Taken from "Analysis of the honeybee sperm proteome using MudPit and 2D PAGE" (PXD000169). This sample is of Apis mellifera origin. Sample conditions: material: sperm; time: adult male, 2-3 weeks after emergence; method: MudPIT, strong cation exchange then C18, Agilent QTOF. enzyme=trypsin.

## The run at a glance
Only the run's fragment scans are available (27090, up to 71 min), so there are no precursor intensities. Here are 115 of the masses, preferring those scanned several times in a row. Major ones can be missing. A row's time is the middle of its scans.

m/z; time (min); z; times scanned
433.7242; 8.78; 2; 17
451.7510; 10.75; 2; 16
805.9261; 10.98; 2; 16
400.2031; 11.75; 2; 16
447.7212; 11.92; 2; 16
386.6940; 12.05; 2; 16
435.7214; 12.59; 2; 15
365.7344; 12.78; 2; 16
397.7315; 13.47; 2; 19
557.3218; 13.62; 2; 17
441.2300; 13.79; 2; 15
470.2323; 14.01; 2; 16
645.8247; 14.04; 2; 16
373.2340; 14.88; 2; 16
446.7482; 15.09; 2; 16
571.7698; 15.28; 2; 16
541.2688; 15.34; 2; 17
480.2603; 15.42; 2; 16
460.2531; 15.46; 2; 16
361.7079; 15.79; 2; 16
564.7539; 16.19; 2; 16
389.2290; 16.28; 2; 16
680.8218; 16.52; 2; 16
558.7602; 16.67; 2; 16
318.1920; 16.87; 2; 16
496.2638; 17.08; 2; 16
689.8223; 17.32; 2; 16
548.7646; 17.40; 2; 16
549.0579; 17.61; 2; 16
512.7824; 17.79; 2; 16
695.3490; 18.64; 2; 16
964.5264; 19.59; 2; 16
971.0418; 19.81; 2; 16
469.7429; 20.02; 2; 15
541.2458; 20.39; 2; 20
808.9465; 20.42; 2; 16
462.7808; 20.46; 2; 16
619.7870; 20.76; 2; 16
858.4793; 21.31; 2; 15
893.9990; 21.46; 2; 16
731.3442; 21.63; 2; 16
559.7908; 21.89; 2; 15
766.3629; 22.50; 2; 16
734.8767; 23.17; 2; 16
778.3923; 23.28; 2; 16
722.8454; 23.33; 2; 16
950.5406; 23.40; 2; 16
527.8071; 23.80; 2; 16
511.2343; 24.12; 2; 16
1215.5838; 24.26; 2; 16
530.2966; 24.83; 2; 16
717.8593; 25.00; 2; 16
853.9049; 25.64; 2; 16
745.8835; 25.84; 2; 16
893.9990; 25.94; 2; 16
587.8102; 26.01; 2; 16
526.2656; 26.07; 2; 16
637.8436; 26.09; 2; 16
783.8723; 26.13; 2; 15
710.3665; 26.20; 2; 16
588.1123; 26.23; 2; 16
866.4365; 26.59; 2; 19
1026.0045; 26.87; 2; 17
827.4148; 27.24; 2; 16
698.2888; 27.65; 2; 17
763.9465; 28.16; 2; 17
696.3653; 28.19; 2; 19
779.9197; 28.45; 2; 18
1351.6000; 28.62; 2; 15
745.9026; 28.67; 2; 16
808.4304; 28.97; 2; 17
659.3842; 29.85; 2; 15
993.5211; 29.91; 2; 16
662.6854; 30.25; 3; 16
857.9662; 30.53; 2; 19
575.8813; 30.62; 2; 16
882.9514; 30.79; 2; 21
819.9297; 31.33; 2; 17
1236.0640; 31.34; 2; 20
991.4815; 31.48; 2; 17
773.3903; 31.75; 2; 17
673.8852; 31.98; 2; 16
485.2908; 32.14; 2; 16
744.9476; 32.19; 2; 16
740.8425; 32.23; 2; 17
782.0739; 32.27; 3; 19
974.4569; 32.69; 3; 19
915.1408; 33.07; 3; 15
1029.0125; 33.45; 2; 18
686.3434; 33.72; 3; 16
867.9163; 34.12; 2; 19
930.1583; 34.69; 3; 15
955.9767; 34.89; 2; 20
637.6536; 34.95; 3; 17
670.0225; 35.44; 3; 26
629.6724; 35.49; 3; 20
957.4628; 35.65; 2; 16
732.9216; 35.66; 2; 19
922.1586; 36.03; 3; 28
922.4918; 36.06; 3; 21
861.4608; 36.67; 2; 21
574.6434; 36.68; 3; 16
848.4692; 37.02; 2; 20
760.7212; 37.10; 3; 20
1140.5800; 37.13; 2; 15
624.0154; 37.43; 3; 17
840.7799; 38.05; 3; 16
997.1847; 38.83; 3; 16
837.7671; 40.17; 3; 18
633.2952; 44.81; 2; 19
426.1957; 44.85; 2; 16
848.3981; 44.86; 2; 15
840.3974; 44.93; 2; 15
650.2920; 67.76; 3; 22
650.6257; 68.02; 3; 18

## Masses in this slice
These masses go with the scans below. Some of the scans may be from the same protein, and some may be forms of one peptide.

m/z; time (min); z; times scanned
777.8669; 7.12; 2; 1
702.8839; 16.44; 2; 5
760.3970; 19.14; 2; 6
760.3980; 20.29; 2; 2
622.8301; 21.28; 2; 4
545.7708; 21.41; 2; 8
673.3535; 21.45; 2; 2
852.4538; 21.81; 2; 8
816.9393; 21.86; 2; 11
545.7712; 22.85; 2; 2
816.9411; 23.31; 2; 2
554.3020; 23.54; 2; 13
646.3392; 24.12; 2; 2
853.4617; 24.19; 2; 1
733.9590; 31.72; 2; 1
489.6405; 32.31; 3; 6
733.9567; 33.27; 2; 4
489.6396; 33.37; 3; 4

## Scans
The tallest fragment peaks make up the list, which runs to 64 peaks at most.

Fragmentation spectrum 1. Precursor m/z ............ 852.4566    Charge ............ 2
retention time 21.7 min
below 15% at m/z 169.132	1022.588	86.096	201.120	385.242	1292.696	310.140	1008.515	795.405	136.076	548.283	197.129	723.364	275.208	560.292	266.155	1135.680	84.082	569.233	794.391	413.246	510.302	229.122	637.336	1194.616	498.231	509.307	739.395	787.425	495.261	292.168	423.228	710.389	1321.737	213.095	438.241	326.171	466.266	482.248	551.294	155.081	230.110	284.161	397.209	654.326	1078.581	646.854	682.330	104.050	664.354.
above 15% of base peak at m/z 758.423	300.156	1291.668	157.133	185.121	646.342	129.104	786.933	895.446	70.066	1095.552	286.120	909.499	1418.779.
Proposed sequence: AIDLPVSITAYHTFR
Posterior probability: 99%
Matched peaks: 70.066 [immonium P], 86.096 [immonium L/I], 136.076 [immonium Y], 157.133 [a2], 169.132 [int PV-CO], 197.129 [int PV], 201.120 [int SI], 229.122 [int ID], 284.161 [int PVS], 300.156 [b3], 326.171 [int DLP], 385.242 [a4], 413.246 [b4], 423.228 [y3], 510.302 [b5], 548.283 [y9++], 560.292 [y4], 637.336 [y11-H2O++], 646.342 [y11++], 646.854 [y11++ isotope], 723.364 [y5], 794.391 [y6], 895.446 [y7], 1008.515 [y8], 1095.552 [y9], 1194.616 [y10], 1291.668 [y11]

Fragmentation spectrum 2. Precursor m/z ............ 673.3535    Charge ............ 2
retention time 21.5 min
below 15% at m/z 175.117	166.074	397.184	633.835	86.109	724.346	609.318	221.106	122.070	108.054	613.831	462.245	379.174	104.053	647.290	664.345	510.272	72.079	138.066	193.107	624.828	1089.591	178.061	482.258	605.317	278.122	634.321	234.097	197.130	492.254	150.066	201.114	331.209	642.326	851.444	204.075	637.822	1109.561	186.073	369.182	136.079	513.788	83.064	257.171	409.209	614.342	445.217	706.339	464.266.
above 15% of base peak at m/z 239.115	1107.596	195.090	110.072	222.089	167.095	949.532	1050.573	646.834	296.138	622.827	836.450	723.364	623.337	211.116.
Proposed sequence: THGTLLNFMGVR
Posterior probability: 99%
Matched peaks: 72.079 [immonium V], 104.053 [immonium M], 110.072 [immonium H], 167.095 [int HG-CO], 175.117 [y1], 195.090 [int HG], 211.116 [a2], 221.106 [b2-H2O], 239.115 [b2], 278.122 [b3-H2O], 296.138 [b3], 331.209 [y3], 369.182 [a4], 379.174 [b4-H2O], 397.184 [b4], 445.217 [y4-NH3], 462.245 [y4], 492.254 [b5-H2O], 510.272 [b5], 609.318 [y5], 613.831 [y11-H2O++], 614.342 [y11-H2O++ isotope], 622.827 [y11++], 623.337 [b6], 664.345 [prec-H2O++], 706.339 [y6-NH3], 723.364 [y6], 836.450 [y7], 949.532 [y8], 1050.573 [y9], 1089.591 [y10-H2O], 1107.596 [y10]

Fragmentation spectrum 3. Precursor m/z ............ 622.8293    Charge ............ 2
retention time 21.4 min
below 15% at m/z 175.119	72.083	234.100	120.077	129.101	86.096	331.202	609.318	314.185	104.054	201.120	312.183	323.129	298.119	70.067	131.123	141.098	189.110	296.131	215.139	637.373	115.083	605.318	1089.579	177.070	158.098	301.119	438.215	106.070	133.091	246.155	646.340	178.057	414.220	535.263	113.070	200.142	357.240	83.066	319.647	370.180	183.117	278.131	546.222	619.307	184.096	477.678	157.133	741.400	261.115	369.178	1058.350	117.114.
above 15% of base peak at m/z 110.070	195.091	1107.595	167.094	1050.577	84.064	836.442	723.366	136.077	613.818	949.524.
Compared with scan 2, this peptide measures about 101.05 Da lighter. Recurring here: scan 2's y1, y3, y5, y6, y7, y8, y9 and y10. Shifted by that mass: scan 2's b3 to 195.091 (b2 here), b4 to 296.131 (b3 here).
Proposed sequence: HGTLLNFMGVR
Posterior probability: 99%
Matched peaks: 72.083 [immonium V], 86.096 [immonium L/I], 104.054 [immonium M], 110.070 [immonium H], 167.094 [a2], 175.119 [y1], 195.091 [b2], 215.139 [int TL], 296.131 [b3], 314.185 [y3-NH3], 331.202 [y3], 609.318 [y5], 613.818 [prec-H2O++], 619.307 [b6-NH3], 723.366 [y6], 836.442 [y7], 949.524 [y8], 1050.577 [y9], 1089.579 [y10-H2O], 1107.595 [y10]

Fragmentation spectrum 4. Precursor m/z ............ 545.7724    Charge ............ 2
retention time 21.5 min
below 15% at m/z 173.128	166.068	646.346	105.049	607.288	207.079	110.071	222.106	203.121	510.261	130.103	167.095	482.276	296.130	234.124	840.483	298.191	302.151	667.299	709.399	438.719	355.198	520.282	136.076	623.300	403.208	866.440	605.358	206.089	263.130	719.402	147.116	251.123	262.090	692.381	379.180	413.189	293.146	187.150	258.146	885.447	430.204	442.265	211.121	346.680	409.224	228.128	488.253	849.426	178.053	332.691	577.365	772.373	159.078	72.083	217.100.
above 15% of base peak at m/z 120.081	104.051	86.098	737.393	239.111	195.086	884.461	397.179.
Compared with scan 2, this peptide measures about 255.16 Da lighter. The peaks in common include that scan's b2, b3, b4 and b5. Moved by the same mass: scan 2's y4 to 207.079 (y2 here).
Proposed sequence: THGTLLNFMG
Posterior probability: 99%
Matched peaks: 86.098 [immonium L/I], 104.051 [immonium M], 110.071 [immonium H], 120.081 [immonium F], 159.078 [int GT], 167.095 [int HG-CO], 195.086 [int HG], 207.079 [y2], 211.121 [a2], 228.128 [int LN], 239.111 [b2], 296.130 [b3], 379.180 [b4-H2O], 397.179 [b4], 442.265 [int TLLN], 510.261 [b5], 605.358 [b6-H2O], 709.399 [a7], 719.402 [b7-H2O], 737.393 [b7], 866.440 [b8-H2O], 884.461 [b8]

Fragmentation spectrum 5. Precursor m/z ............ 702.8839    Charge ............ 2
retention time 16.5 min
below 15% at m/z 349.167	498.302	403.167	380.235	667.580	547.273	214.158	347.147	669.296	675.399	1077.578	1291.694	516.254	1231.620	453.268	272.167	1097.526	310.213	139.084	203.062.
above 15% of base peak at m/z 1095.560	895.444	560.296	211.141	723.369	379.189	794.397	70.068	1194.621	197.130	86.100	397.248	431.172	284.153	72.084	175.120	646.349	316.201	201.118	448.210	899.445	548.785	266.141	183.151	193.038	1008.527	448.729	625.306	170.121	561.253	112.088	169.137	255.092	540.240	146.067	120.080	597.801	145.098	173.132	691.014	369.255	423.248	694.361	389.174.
Relative to scan 1, the neutral mass is about 299.15 Da lighter. Shared peaks include that scan's y5, y6, y7, y8, y9, y10, y11 and y11++.
Proposed sequence: LPVSITAYHTFR
Posterior probability: 99%
Matched peaks: 70.068 [immonium P], 72.084 [immonium V], 112.088 [immonium R-NH3], 120.080 [immonium F], 169.137 [int PV-CO], 175.120 [y1], 183.151 [a2], 197.130 [int PV], 211.141 [b2], 310.213 [b3], 369.255 [a4], 389.174 [y6-NH3++], 397.248 [b4], 423.248 [y3], 448.210 [y7++], 498.302 [int PVSIT], 560.296 [y4], 597.801 [y10++], 646.349 [y11++], 694.361 [prec-NH3++], 723.369 [y5], 794.397 [y6], 895.444 [y7], 1008.527 [y8], 1077.578 [y9-H2O], 1095.560 [y9], 1194.621 [y10], 1291.694 [y11]

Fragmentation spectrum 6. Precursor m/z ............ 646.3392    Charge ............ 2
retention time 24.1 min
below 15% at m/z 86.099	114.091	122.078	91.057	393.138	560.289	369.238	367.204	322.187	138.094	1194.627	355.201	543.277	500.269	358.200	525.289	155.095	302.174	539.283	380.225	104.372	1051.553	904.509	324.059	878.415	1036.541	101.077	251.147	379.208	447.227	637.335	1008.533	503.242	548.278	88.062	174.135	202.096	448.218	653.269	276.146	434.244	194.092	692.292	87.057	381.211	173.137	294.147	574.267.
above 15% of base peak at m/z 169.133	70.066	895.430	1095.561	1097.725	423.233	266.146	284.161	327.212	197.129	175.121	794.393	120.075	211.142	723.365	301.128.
Compared with scan 5, this peptide measures about 113.09 Da lighter. The peaks in common include that scan's y4, y5, y6, y7, y7++, y8, y9 and y10. Shifted by that mass: that scan's b3 to 197.129 (b2 here), b4 to 284.161 (b3 here).
Proposed sequence: PVSITAYHTFR
Posterior probability: 99%
Matched peaks: 70.066 [immonium P], 86.099 [immonium L/I], 169.133 [a2], 175.121 [y1], 197.129 [b2], 266.146 [b3-H2O], 284.161 [b3], 301.128 [int YH], 302.174 [int SIT], 322.187 [y2], 423.233 [y3], 448.218 [y7++], 539.283 [y9-H2O++], 543.277 [y4-NH3], 548.278 [y9++], 560.289 [y4], 637.335 [prec-H2O++], 723.365 [y5], 794.393 [y6], 878.415 [y7-NH3], 895.430 [y7], 1008.533 [y8], 1095.561 [y9], 1194.627 [y10]

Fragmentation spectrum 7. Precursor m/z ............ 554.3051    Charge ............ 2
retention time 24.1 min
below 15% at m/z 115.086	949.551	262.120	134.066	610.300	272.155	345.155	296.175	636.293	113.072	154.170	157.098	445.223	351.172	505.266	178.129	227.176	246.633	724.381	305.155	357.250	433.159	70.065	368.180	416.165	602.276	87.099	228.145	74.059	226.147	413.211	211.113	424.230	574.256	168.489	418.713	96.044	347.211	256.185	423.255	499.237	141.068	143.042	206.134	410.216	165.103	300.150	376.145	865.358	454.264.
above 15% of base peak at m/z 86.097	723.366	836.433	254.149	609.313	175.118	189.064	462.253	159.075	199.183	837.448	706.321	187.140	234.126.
Compared with scan 3, this peptide measures about 137.05 Da lighter. Recurring here: that scan's y1, y5, y6 and y7.
Proposed sequence: GTLLNFMGVR
Posterior probability: 99%
Matched peaks: 74.059 [immonium T], 86.097 [immonium L/I], 87.099 [immonium L/I isotope], 141.068 [b2-H2O], 157.098 [int GV], 159.075 [b2], 175.118 [y1], 189.064 [int MG], 199.183 [int LL-CO], 227.176 [int LL], 234.126 [int NF-CO], 254.149 [b3-H2O], 262.120 [int NF], 272.155 [b3], 305.155 [y5++], 410.216 [y7-NH3++], 418.713 [y7++], 445.223 [y4-NH3], 462.253 [y4], 609.313 [y5], 706.321 [y6-NH3], 723.366 [y6], 724.381 [y6 isotope], 836.433 [y7], 837.448 [y7 isotope], 949.551 [y8]

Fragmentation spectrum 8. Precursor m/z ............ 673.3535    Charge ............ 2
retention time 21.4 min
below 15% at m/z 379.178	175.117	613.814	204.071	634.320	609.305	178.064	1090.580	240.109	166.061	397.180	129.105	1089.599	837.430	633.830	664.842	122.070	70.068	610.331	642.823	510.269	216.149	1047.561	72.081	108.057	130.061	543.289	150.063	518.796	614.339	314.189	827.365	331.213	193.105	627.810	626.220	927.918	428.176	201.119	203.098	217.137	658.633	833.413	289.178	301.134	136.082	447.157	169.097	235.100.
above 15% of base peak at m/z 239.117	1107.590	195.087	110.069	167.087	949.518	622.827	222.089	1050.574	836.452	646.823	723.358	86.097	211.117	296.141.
Same precursor as scan 2 and at about the same time. The peaks in common include scan 2's y3, y5, y6, y7, y8, y9, y10 and y11++.
Proposed sequence: THGTLLNFMGVR
Posterior probability: 99%
Matched peaks: 72.081 [immonium V], 86.097 [immonium L/I], 110.069 [immonium H], 175.117 [y1], 195.087 [int HG], 211.117 [a2], 239.117 [b2], 296.141 [b3], 314.189 [y3-NH3], 331.213 [y3], 379.178 [b4-H2O], 397.180 [b4], 510.269 [b5], 609.305 [y5], 613.814 [y11-H2O++], 614.339 [y11-NH3++], 622.827 [y11++], 664.842 [prec-NH3++], 723.358 [y6], 836.452 [y7], 949.518 [y8], 1050.574 [y9], 1089.599 [y10-H2O], 1090.580 [y10-NH3], 1107.590 [y10]

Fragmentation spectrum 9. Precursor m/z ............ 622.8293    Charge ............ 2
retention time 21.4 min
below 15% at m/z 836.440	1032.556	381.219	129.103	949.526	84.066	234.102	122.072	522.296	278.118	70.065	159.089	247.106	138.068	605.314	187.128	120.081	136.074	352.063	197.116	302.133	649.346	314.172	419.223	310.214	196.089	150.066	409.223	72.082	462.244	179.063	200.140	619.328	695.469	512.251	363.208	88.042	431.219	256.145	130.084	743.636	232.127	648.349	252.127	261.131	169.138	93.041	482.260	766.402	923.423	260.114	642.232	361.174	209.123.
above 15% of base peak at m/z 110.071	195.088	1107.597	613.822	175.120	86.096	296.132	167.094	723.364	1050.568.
The same precursor as scan 3 and at about the same time. Shared peaks include scan 3's b2, b3, y1, y6, y7, y8, y9 and y10.
Proposed sequence: HGTLLNFMGVR
Posterior probability: 99%
Matched peaks: 72.082 [immonium V], 86.096 [immonium L/I], 110.071 [immonium H], 120.081 [immonium F], 167.094 [a2], 175.120 [y1], 195.088 [b2], 196.089 [b2 isotope], 278.118 [b3-H2O], 296.132 [b3], 314.172 [y3-NH3], 381.219 [a4], 409.223 [b4], 462.244 [y4], 522.296 [b5], 613.822 [prec-H2O++], 619.328 [b6-NH3], 723.364 [y6], 766.402 [b7-NH3], 836.440 [y7], 949.526 [y8], 1032.556 [y9-H2O], 1050.568 [y9], 1107.597 [y10]

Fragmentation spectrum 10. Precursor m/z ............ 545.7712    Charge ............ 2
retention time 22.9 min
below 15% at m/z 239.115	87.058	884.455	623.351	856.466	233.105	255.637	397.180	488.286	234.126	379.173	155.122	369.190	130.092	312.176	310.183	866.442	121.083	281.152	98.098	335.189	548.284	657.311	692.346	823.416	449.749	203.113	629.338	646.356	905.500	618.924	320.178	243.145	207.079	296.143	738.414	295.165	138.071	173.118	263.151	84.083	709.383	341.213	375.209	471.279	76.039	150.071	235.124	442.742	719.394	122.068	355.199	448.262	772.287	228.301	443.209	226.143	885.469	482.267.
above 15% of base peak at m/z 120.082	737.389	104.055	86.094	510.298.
Same precursor as scan 4. Shared peaks include scan 4's b2, b4, b7, b8 and y2.
Proposed sequence: THGTLLNFMG
Posterior probability: 99%
Matched peaks: 76.039 [y1], 86.094 [immonium L/I], 87.058 [immonium N], 104.055 [immonium M], 120.082 [immonium F], 121.083 [immonium F isotope], 207.079 [y2], 239.115 [b2], 255.637 [b5++], 296.143 [b3], 312.176 [b6++], 341.213 [int LLN], 369.190 [b7++], 379.173 [b4-H2O], 397.180 [b4], 442.742 [b8++], 488.286 [int LLNF], 623.351 [b6], 719.394 [b7-H2O], 737.389 [b7], 856.466 [a8], 866.442 [b8-H2O], 884.455 [b8], 885.469 [b8 isotope]

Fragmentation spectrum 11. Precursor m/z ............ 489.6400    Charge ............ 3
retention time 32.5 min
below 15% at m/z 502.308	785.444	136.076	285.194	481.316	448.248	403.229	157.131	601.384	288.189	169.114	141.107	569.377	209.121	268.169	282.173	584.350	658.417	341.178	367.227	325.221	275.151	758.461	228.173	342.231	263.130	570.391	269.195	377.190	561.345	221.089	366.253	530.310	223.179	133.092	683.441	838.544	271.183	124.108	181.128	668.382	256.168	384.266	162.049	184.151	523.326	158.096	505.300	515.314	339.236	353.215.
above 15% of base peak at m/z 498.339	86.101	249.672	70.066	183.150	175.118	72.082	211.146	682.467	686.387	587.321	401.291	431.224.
Proposed sequence: VPLGYVGVLAPLLR
Posterior probability: 99%
Matched peaks: 70.066 [immonium P], 72.082 [immonium V], 136.076 [immonium Y], 158.096 [y1-NH3], 175.118 [y1], 183.150 [int PL-CO], 184.151 [int PL-CO isotope], 211.146 [int PL], 221.089 [int GY], 249.672 [y4++], 256.168 [int VGV], 268.169 [int PLG], 271.183 [y2-NH3], 285.194 [y5++], 339.236 [a4], 367.227 [b4], 384.266 [y3-NH3], 401.291 [y3], 431.224 [int PLGY], 481.316 [y4-NH3], 498.339 [y4], 502.308 [a5], 530.310 [b5], 569.377 [y5], 587.321 [int PLGYVG], 668.382 [b7-H2O], 682.467 [y6], 686.387 [b7], 785.444 [b8], 838.544 [y8]

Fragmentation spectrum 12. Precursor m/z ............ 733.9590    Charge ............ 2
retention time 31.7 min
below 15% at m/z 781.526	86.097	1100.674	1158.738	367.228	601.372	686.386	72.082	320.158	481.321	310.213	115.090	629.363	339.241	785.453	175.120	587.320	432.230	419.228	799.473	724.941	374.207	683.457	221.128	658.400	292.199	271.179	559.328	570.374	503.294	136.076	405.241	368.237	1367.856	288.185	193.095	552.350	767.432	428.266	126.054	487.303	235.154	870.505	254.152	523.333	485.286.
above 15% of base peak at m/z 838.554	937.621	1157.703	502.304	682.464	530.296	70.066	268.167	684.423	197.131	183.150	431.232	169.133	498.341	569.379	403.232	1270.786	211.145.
Same neutral mass as scan 11, in a different charge state. The peaks in common include scan 11's b4, b7, b8, y1, y4, y5, y6 and y8.
Proposed sequence: VPLGYVGVLAPLLR
Posterior probability: 99%
Matched peaks: 70.066 [immonium P], 72.082 [immonium V], 86.097 [immonium L/I], 136.076 [immonium Y], 169.133 [a2], 175.120 [y1], 183.150 [int PL-CO], 197.131 [b2], 211.145 [int PL], 268.167 [int PLG], 271.179 [y2-NH3], 292.199 [b3-H2O], 310.213 [b3], 320.158 [int GYV], 339.241 [a4], 367.228 [b4], 368.237 [b4 isotope], 419.228 [int YVGV], 431.232 [int PLGY], 432.230 [int PLGY isotope], 481.321 [y4-NH3], 498.341 [y4], 502.304 [a5], 530.296 [b5], 552.350 [y5-NH3], 569.379 [y5], 570.374 [y5 isotope], 587.320 [int PLGYVG], 601.372 [a6], 629.363 [b6], 658.400 [a7], 682.464 [y6], 683.457 [y6 isotope], 684.423 [y13++], 686.386 [b7], 724.941 [prec-H2O++], 767.432 [b8-H2O], 781.526 [y7], 785.453 [b8], 838.554 [y8], 937.621 [y9], 1100.674 [y10], 1157.703 [y11], 1270.786 [y12], 1367.856 [y13]

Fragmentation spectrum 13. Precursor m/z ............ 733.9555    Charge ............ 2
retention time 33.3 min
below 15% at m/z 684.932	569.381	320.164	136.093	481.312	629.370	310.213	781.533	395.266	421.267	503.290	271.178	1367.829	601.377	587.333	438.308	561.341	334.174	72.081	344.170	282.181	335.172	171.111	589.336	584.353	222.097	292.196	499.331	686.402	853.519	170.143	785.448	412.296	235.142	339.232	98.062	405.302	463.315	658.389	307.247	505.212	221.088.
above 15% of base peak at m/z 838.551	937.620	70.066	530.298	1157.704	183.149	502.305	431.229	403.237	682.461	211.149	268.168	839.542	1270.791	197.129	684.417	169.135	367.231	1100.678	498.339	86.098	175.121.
The same neutral mass as scan 11, at another charge. The peaks in common include scan 11's b5, b7, b8, y1, y4, y5, y6 and y8.
Proposed sequence: VPLGYVGVLAPLLR
Posterior probability: 99%
Matched peaks: 70.066 [immonium P], 72.081 [immonium V], 86.098 [immonium L/I], 169.135 [a2], 171.111 [int LG], 175.121 [y1], 183.149 [int PL-CO], 197.129 [b2], 211.149 [int PL], 221.088 [int GY], 268.168 [int PLG], 271.178 [y2-NH3], 282.181 [int LAP], 292.196 [b3-H2O], 310.213 [b3], 320.164 [int GYV], 334.174 [int LGY], 367.231 [b4], 395.266 [int LAPL], 431.229 [int PLGY], 481.312 [y4-NH3], 498.339 [y4], 502.305 [a5], 530.298 [b5], 569.381 [y5], 601.377 [a6], 629.370 [b6], 658.389 [a7], 682.461 [y6], 684.417 [y13++], 686.402 [b7], 781.533 [y7], 785.448 [b8], 838.551 [y8], 839.542 [y8 isotope], 937.620 [y9], 1100.678 [y10], 1157.704 [y11], 1270.791 [y12], 1367.829 [y13]

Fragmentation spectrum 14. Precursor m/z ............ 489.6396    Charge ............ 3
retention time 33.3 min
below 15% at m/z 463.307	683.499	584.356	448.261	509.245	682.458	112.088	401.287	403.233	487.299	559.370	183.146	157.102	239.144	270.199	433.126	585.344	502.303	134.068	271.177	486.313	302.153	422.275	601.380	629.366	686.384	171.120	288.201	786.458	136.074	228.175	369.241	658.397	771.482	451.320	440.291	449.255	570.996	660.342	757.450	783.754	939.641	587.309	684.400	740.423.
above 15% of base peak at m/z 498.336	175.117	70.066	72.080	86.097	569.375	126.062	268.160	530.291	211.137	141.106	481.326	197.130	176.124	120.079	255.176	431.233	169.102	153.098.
The same neutral mass as scan 13, in a different charge state and at about the same time. Shared peaks include that scan's b2, b5, b6, y1, y4, y5 and y6.
Proposed sequence: VPLGYVGVLAPLLR
Posterior probability: 99%
Matched peaks: 70.066 [immonium P], 72.080 [immonium V], 86.097 [immonium L/I], 112.088 [immonium R-NH3], 136.074 [immonium Y], 175.117 [y1], 176.124 [y1 isotope], 197.130 [b2], 268.160 [int PLG], 271.177 [y2-NH3], 288.201 [y2], 401.287 [y3], 431.233 [int PLGY], 498.336 [y4], 502.303 [a5], 530.291 [b5], 569.375 [y5], 587.309 [int PLGYVG], 629.366 [b6], 658.397 [a7], 682.458 [y6], 686.384 [b7]

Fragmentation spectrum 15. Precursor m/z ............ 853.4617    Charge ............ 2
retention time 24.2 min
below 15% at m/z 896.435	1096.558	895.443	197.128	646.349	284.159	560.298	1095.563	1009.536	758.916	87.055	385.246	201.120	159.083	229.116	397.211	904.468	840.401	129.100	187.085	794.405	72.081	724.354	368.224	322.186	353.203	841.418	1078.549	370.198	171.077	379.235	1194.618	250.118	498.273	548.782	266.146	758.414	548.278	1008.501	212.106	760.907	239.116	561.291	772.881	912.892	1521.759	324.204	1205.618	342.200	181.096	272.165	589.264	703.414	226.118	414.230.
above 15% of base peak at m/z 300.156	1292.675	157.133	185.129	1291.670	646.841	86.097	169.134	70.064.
Proposed sequence: AIDLPVSITAYHTFR at M+2
Posterior probability: 99%
Matched peaks: 70.064 [immonium P], 72.081 [immonium V], 86.097 [immonium L/I], 157.133 [a2], 169.134 [int PV-CO], 185.129 [b2], 197.128 [int PV], 201.120 [int SI], 229.116 [int ID], 239.116 [int HT], 266.146 [int PVS-H2O], 272.165 [a3], 284.159 [int PVS], 300.156 [b3], 322.186 [y2], 342.200 [int IDL], 548.278 [y9++], 548.782 [y9++ isotope], 560.298 [y4], 646.349 [y11++], 646.841 [y11++ isotope], 794.405 [y6], 895.443 [y7], 896.435 [y7 isotope], 1008.501 [y8], 1078.549 [y9-NH3], 1095.563 [y9], 1096.558 [y9 isotope], 1194.618 [y10], 1291.670 [y11], 1292.675 [y11 isotope]

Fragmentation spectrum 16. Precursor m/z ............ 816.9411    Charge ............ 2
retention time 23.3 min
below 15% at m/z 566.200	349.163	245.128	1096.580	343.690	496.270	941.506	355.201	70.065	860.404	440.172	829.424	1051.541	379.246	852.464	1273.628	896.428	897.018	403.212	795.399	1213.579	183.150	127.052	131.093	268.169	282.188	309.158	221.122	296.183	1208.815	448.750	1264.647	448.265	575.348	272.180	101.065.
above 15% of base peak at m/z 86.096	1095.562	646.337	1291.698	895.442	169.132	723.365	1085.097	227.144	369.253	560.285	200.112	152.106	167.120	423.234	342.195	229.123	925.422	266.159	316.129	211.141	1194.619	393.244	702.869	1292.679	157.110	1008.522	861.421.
Compared with scan 1, this peptide measures about 71.03 Da lighter. Shared peaks include that scan's y3, y4, y5, y7, y8, y9, y10 and y11++. Moved by the same mass: scan 1's b3 to 229.123 (b2 here).
Proposed sequence: IDLPVSITAYHTFR
Posterior probability: 99%
Matched peaks: 70.065 [immonium P], 86.096 [immonium L/I], 157.110 [y1-H2O], 183.150 [int LP-CO], 211.141 [int LP], 229.123 [b2], 342.195 [b3], 423.234 [y3], 496.270 [y8-NH3++], 560.285 [y4], 646.337 [y11++], 702.869 [y12++], 723.365 [y5], 895.442 [y7], 1008.522 [y8], 1095.562 [y9], 1096.580 [y9 isotope], 1194.619 [y10], 1273.628 [y11-H2O], 1291.698 [y11]

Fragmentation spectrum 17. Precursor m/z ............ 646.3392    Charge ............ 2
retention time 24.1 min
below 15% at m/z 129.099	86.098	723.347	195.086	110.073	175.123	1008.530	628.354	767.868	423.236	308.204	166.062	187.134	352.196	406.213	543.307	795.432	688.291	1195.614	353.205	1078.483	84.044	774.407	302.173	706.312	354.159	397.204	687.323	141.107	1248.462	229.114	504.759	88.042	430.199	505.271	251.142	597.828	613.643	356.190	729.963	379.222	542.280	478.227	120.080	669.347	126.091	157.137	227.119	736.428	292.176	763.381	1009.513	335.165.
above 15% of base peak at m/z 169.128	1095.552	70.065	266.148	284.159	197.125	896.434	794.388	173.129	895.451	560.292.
The same precursor as scan 6 and at about the same time. The peaks in common include that scan's b2, b3, y1, y3, y4, y6, y8 and y9.
Proposed sequence: PVSITAYHTFR
Posterior probability: 99%
Matched peaks: 70.065 [immonium P], 86.098 [immonium L/I], 110.073 [immonium H], 120.080 [immonium F], 169.128 [a2], 175.123 [y1], 197.125 [b2], 266.148 [b3-H2O], 284.159 [b3], 302.173 [int SIT], 379.222 [b4-H2O], 406.213 [y3-NH3], 423.236 [y3], 504.759 [y8++], 542.280 [y4-H2O], 560.292 [y4], 597.828 [y10++], 706.312 [y5-NH3], 723.347 [y5], 794.388 [y6], 895.451 [y7], 1008.530 [y8], 1095.552 [y9]

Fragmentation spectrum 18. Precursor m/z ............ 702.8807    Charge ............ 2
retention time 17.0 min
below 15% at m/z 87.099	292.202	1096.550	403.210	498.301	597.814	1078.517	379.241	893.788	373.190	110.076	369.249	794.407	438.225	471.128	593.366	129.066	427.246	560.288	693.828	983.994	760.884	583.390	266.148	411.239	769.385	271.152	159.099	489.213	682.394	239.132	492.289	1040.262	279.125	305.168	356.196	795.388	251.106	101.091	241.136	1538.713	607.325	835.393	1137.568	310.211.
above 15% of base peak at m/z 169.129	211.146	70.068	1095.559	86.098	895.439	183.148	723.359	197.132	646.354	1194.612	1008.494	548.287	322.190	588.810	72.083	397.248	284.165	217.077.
Same precursor as scan 5. The peaks in common include scan 5's y4, y5, y6, y7, y9, y10, y10++ and y11++.
Proposed sequence: LPVSITAYHTFR
Posterior probability: 99%
Matched peaks: 70.068 [immonium P], 72.083 [immonium V], 86.098 [immonium L/I], 183.148 [a2], 197.132 [int PV], 211.146 [b2], 266.148 [int PVS-H2O], 284.165 [int PVS], 292.202 [b3-H2O], 305.168 [y2-NH3], 310.211 [b3], 322.190 [y2], 369.249 [a4], 379.241 [b4-H2O], 397.248 [b4], 548.287 [y9++], 560.288 [y4], 588.810 [y10-H2O++], 593.366 [b6-H2O], 597.814 [y10++], 646.354 [y11++], 682.394 [b7], 723.359 [y5], 794.407 [y6], 895.439 [y7], 1008.494 [y8], 1078.517 [y9-NH3], 1095.559 [y9], 1096.550 [y9 isotope], 1194.612 [y10]

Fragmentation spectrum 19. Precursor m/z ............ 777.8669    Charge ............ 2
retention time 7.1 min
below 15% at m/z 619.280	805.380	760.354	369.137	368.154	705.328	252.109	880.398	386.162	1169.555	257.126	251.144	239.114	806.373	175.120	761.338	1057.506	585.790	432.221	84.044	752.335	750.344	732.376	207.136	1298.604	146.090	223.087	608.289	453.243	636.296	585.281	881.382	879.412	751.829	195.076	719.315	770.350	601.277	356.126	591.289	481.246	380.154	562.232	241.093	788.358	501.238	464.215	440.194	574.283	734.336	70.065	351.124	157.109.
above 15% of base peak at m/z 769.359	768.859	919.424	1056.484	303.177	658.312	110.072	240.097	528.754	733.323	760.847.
Proposed sequence: QQELHNFPEEQR
Posterior probability: 99%
Matched peaks: 70.065 [immonium P], 84.044 [immonium E-H2O], 110.072 [immonium H], 157.109 [y1-H2O], 175.120 [y1], 239.114 [b2-H2O], 240.097 [b2-NH3], 252.109 [int HN], 257.126 [b2], 303.177 [y2], 368.154 [b3-H2O], 369.137 [b3-NH3], 386.162 [b3], 432.221 [y3], 440.194 [b7-H2O++], 481.246 [b4-H2O], 528.754 [y8++], 585.281 [y9++], 585.790 [y9++ isotope], 619.280 [b5-NH3], 636.296 [b5], 658.312 [y5], 705.328 [y11-NH3++], 733.323 [b6-NH3], 734.336 [b6-NH3 isotope], 750.344 [b6], 768.859 [prec-H2O++], 769.359 [prec-NH3++], 788.358 [y6-NH3], 805.380 [y6], 806.373 [y6 isotope], 879.412 [b7-H2O], 880.398 [b7-NH3], 919.424 [y7], 1056.484 [y8], 1169.555 [y9], 1298.604 [y10]

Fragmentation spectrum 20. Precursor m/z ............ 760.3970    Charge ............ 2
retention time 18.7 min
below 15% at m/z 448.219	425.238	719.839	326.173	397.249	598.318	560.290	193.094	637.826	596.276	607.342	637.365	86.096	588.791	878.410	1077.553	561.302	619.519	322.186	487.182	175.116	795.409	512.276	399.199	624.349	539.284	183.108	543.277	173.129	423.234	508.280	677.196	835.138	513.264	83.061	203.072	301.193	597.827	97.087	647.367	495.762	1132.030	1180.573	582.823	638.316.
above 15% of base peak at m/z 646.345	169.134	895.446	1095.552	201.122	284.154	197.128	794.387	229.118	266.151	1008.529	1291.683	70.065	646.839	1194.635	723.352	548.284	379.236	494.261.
Compared with scan 16, the neutral mass is about 113.09 Da lighter. Shared peaks include scan 16's y4, y5, y7, y8, y9, y10, y11 and y11++.
Proposed sequence: DLPVSITAYHTFR
Posterior probability: 99%
Matched peaks: 70.065 [immonium P], 86.096 [immonium L/I], 169.134 [int PV-CO], 175.116 [y1], 197.128 [int PV], 201.122 [a2], 229.118 [b2], 322.186 [y2], 326.173 [b3], 397.249 [a4], 423.234 [y3], 425.238 [b4], 448.219 [y7++], 494.261 [b5-H2O], 495.762 [y8-H2O++], 512.276 [b5], 539.284 [y9-H2O++], 543.277 [y4-NH3], 548.284 [y9++], 560.290 [y4], 561.302 [y4 isotope], 597.827 [y10++], 607.342 [b6-H2O], 637.826 [y11-NH3++], 646.345 [y11++], 646.839 [y11++ isotope], 723.352 [y5], 794.387 [y6], 878.410 [y7-NH3], 895.446 [y7], 1008.529 [y8], 1077.553 [y9-H2O], 1095.552 [y9], 1180.573 [b11-H2O], 1194.635 [y10], 1291.683 [y11]

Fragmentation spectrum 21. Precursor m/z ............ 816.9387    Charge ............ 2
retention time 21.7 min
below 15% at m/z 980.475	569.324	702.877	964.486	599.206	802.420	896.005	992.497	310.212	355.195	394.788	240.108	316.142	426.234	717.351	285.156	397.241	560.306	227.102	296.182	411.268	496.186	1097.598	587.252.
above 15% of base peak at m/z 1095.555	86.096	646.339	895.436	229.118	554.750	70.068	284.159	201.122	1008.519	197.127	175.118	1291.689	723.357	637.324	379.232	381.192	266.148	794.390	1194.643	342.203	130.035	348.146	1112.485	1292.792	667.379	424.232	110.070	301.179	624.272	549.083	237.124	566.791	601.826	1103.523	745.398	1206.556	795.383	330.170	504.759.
The same precursor as scan 16, but 2 min earlier. The peaks in common include scan 16's y5, y7, y8, y9, y10, y11, y11++ and y12++.
Proposed sequence: IDLPVSITAYHTFR
Posterior probability: 99%
Matched peaks: 86.096 [immonium L/I], 110.070 [immonium H], 175.118 [y1], 197.127 [int PV], 201.122 [a2], 229.118 [b2], 266.148 [int PVS-H2O], 284.159 [int PVS], 285.156 [int PVS isotope], 310.212 [int LPV], 342.203 [b3], 397.241 [int LPVS], 504.759 [y8++], 560.306 [y4], 569.324 [int PVSITA], 637.324 [y11-H2O++], 646.339 [y11++], 702.877 [y12++], 723.357 [y5], 794.390 [y6], 795.383 [y6 isotope], 895.436 [y7], 1008.519 [y8], 1095.555 [y9], 1194.643 [y10], 1291.689 [y11]

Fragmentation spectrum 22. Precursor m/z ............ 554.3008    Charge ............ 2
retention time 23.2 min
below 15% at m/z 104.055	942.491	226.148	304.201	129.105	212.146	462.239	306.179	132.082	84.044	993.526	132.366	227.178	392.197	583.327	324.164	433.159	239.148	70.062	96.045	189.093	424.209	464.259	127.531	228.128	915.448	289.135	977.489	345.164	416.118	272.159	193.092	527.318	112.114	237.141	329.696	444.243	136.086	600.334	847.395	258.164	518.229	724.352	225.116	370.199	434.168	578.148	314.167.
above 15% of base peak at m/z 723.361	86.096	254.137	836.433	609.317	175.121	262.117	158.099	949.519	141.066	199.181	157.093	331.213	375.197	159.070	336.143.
The same precursor as scan 7. The peaks in common include scan 7's b2, b3, y1, y5, y6 and y7.
Proposed sequence: GTLLNFMGVR
Posterior probability: 99%
Matched peaks: 86.096 [immonium L/I], 104.055 [immonium M], 129.105 [int GV-CO], 141.066 [b2-H2O], 157.093 [int GV], 159.070 [b2], 175.121 [y1], 199.181 [int LL-CO], 227.178 [int LL], 262.117 [int NF], 272.159 [b3], 331.213 [y3], 375.197 [int LNF], 444.243 [y4-H2O], 462.239 [y4], 609.317 [y5], 723.361 [y6], 724.352 [y6 isotope], 836.433 [y7], 915.448 [b9-H2O], 949.519 [y8]

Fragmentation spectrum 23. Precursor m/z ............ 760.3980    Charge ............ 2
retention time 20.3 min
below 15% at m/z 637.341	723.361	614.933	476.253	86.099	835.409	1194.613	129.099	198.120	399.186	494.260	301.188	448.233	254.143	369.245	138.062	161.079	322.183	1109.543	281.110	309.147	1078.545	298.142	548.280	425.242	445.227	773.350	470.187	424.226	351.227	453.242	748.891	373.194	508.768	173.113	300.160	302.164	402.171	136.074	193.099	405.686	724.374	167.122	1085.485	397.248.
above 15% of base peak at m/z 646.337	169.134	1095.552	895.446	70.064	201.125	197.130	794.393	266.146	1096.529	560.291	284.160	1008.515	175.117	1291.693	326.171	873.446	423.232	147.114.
Same precursor as scan 20, but 2 min later. The peaks in common include scan 20's y6, y7, y8, y9, y9++, y10, y11 and y11++.
Proposed sequence: DLPVSITAYHTFR
Posterior probability: 99%
Matched peaks: 70.064 [immonium P], 86.099 [immonium L/I], 136.074 [immonium Y], 169.134 [int PV-CO], 175.117 [y1], 197.130 [int PV], 201.125 [a2], 266.146 [int PVS-H2O], 284.160 [int PVS], 302.164 [int SIT], 322.183 [y2], 326.171 [b3], 397.248 [a4], 402.171 [int YHT], 423.232 [y3], 425.242 [b4], 448.233 [y7++], 494.260 [b5-H2O], 548.280 [y9++], 560.291 [y4], 637.341 [y11-H2O++], 646.337 [y11++], 723.361 [y5], 724.374 [y5 isotope], 794.393 [y6], 895.446 [y7], 1008.515 [y8], 1078.545 [y9-NH3], 1095.552 [y9], 1194.613 [y10], 1291.693 [y11]

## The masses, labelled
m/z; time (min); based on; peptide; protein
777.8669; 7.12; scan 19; QQELHNFPEEQR; Amine oxidase (A0A7M7IS24)
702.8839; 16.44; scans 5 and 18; LPVSITAYHTFR; Amine oxidase (A0A7M7IS24)
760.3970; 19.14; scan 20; DLPVSITAYHTFR; Amine oxidase (A0A7M7IS24)
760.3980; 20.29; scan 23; DLPVSITAYHTFR; Amine oxidase (A0A7M7IS24)
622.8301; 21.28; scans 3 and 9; HGTLLNFMGVR; Amine oxidase (A0A7M7IS24)
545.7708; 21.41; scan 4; THGTLLNFMG; Amine oxidase (A0A7M7IS24)
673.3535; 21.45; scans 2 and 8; THGTLLNFMGVR; Amine oxidase (A0A7M7IS24)
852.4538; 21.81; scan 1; AIDLPVSITAYHTFR; Amine oxidase (A0A7M7IS24)
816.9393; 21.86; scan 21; IDLPVSITAYHTFR; Amine oxidase (A0A7M7IS24)
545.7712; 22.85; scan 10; THGTLLNFMG; Amine oxidase (A0A7M7IS24)
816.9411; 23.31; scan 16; IDLPVSITAYHTFR; Amine oxidase (A0A7M7IS24)
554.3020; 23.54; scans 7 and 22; GTLLNFMGVR; Amine oxidase (A0A7M7IS24)
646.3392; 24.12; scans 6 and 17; PVSITAYHTFR; Amine oxidase (A0A7M7IS24)
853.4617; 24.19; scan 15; AIDLPVSITAYHTFR at M+2; Amine oxidase (A0A7M7IS24)
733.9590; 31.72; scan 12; VPLGYVGVLAPLLR; Amine oxidase (A0A7M7IS24)
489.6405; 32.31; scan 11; VPLGYVGVLAPLLR; Amine oxidase (A0A7M7IS24)
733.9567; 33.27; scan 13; VPLGYVGVLAPLLR; Amine oxidase (A0A7M7IS24)
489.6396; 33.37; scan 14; VPLGYVGVLAPLLR; Amine oxidase (A0A7M7IS24)

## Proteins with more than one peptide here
- Scans 1, 2, 3, 4, 5, 6, 7, 8, 9, 10, 11, 12, 13, 14, 15, 16, 17, 18, 19, 20, 21, 22 and 23: 11 peptides of Amine oxidase (LOC725007, A0A7M7IS24). These scans cover residues 105-119, 136-147, 149-160 and 203-216 of its 482 residues.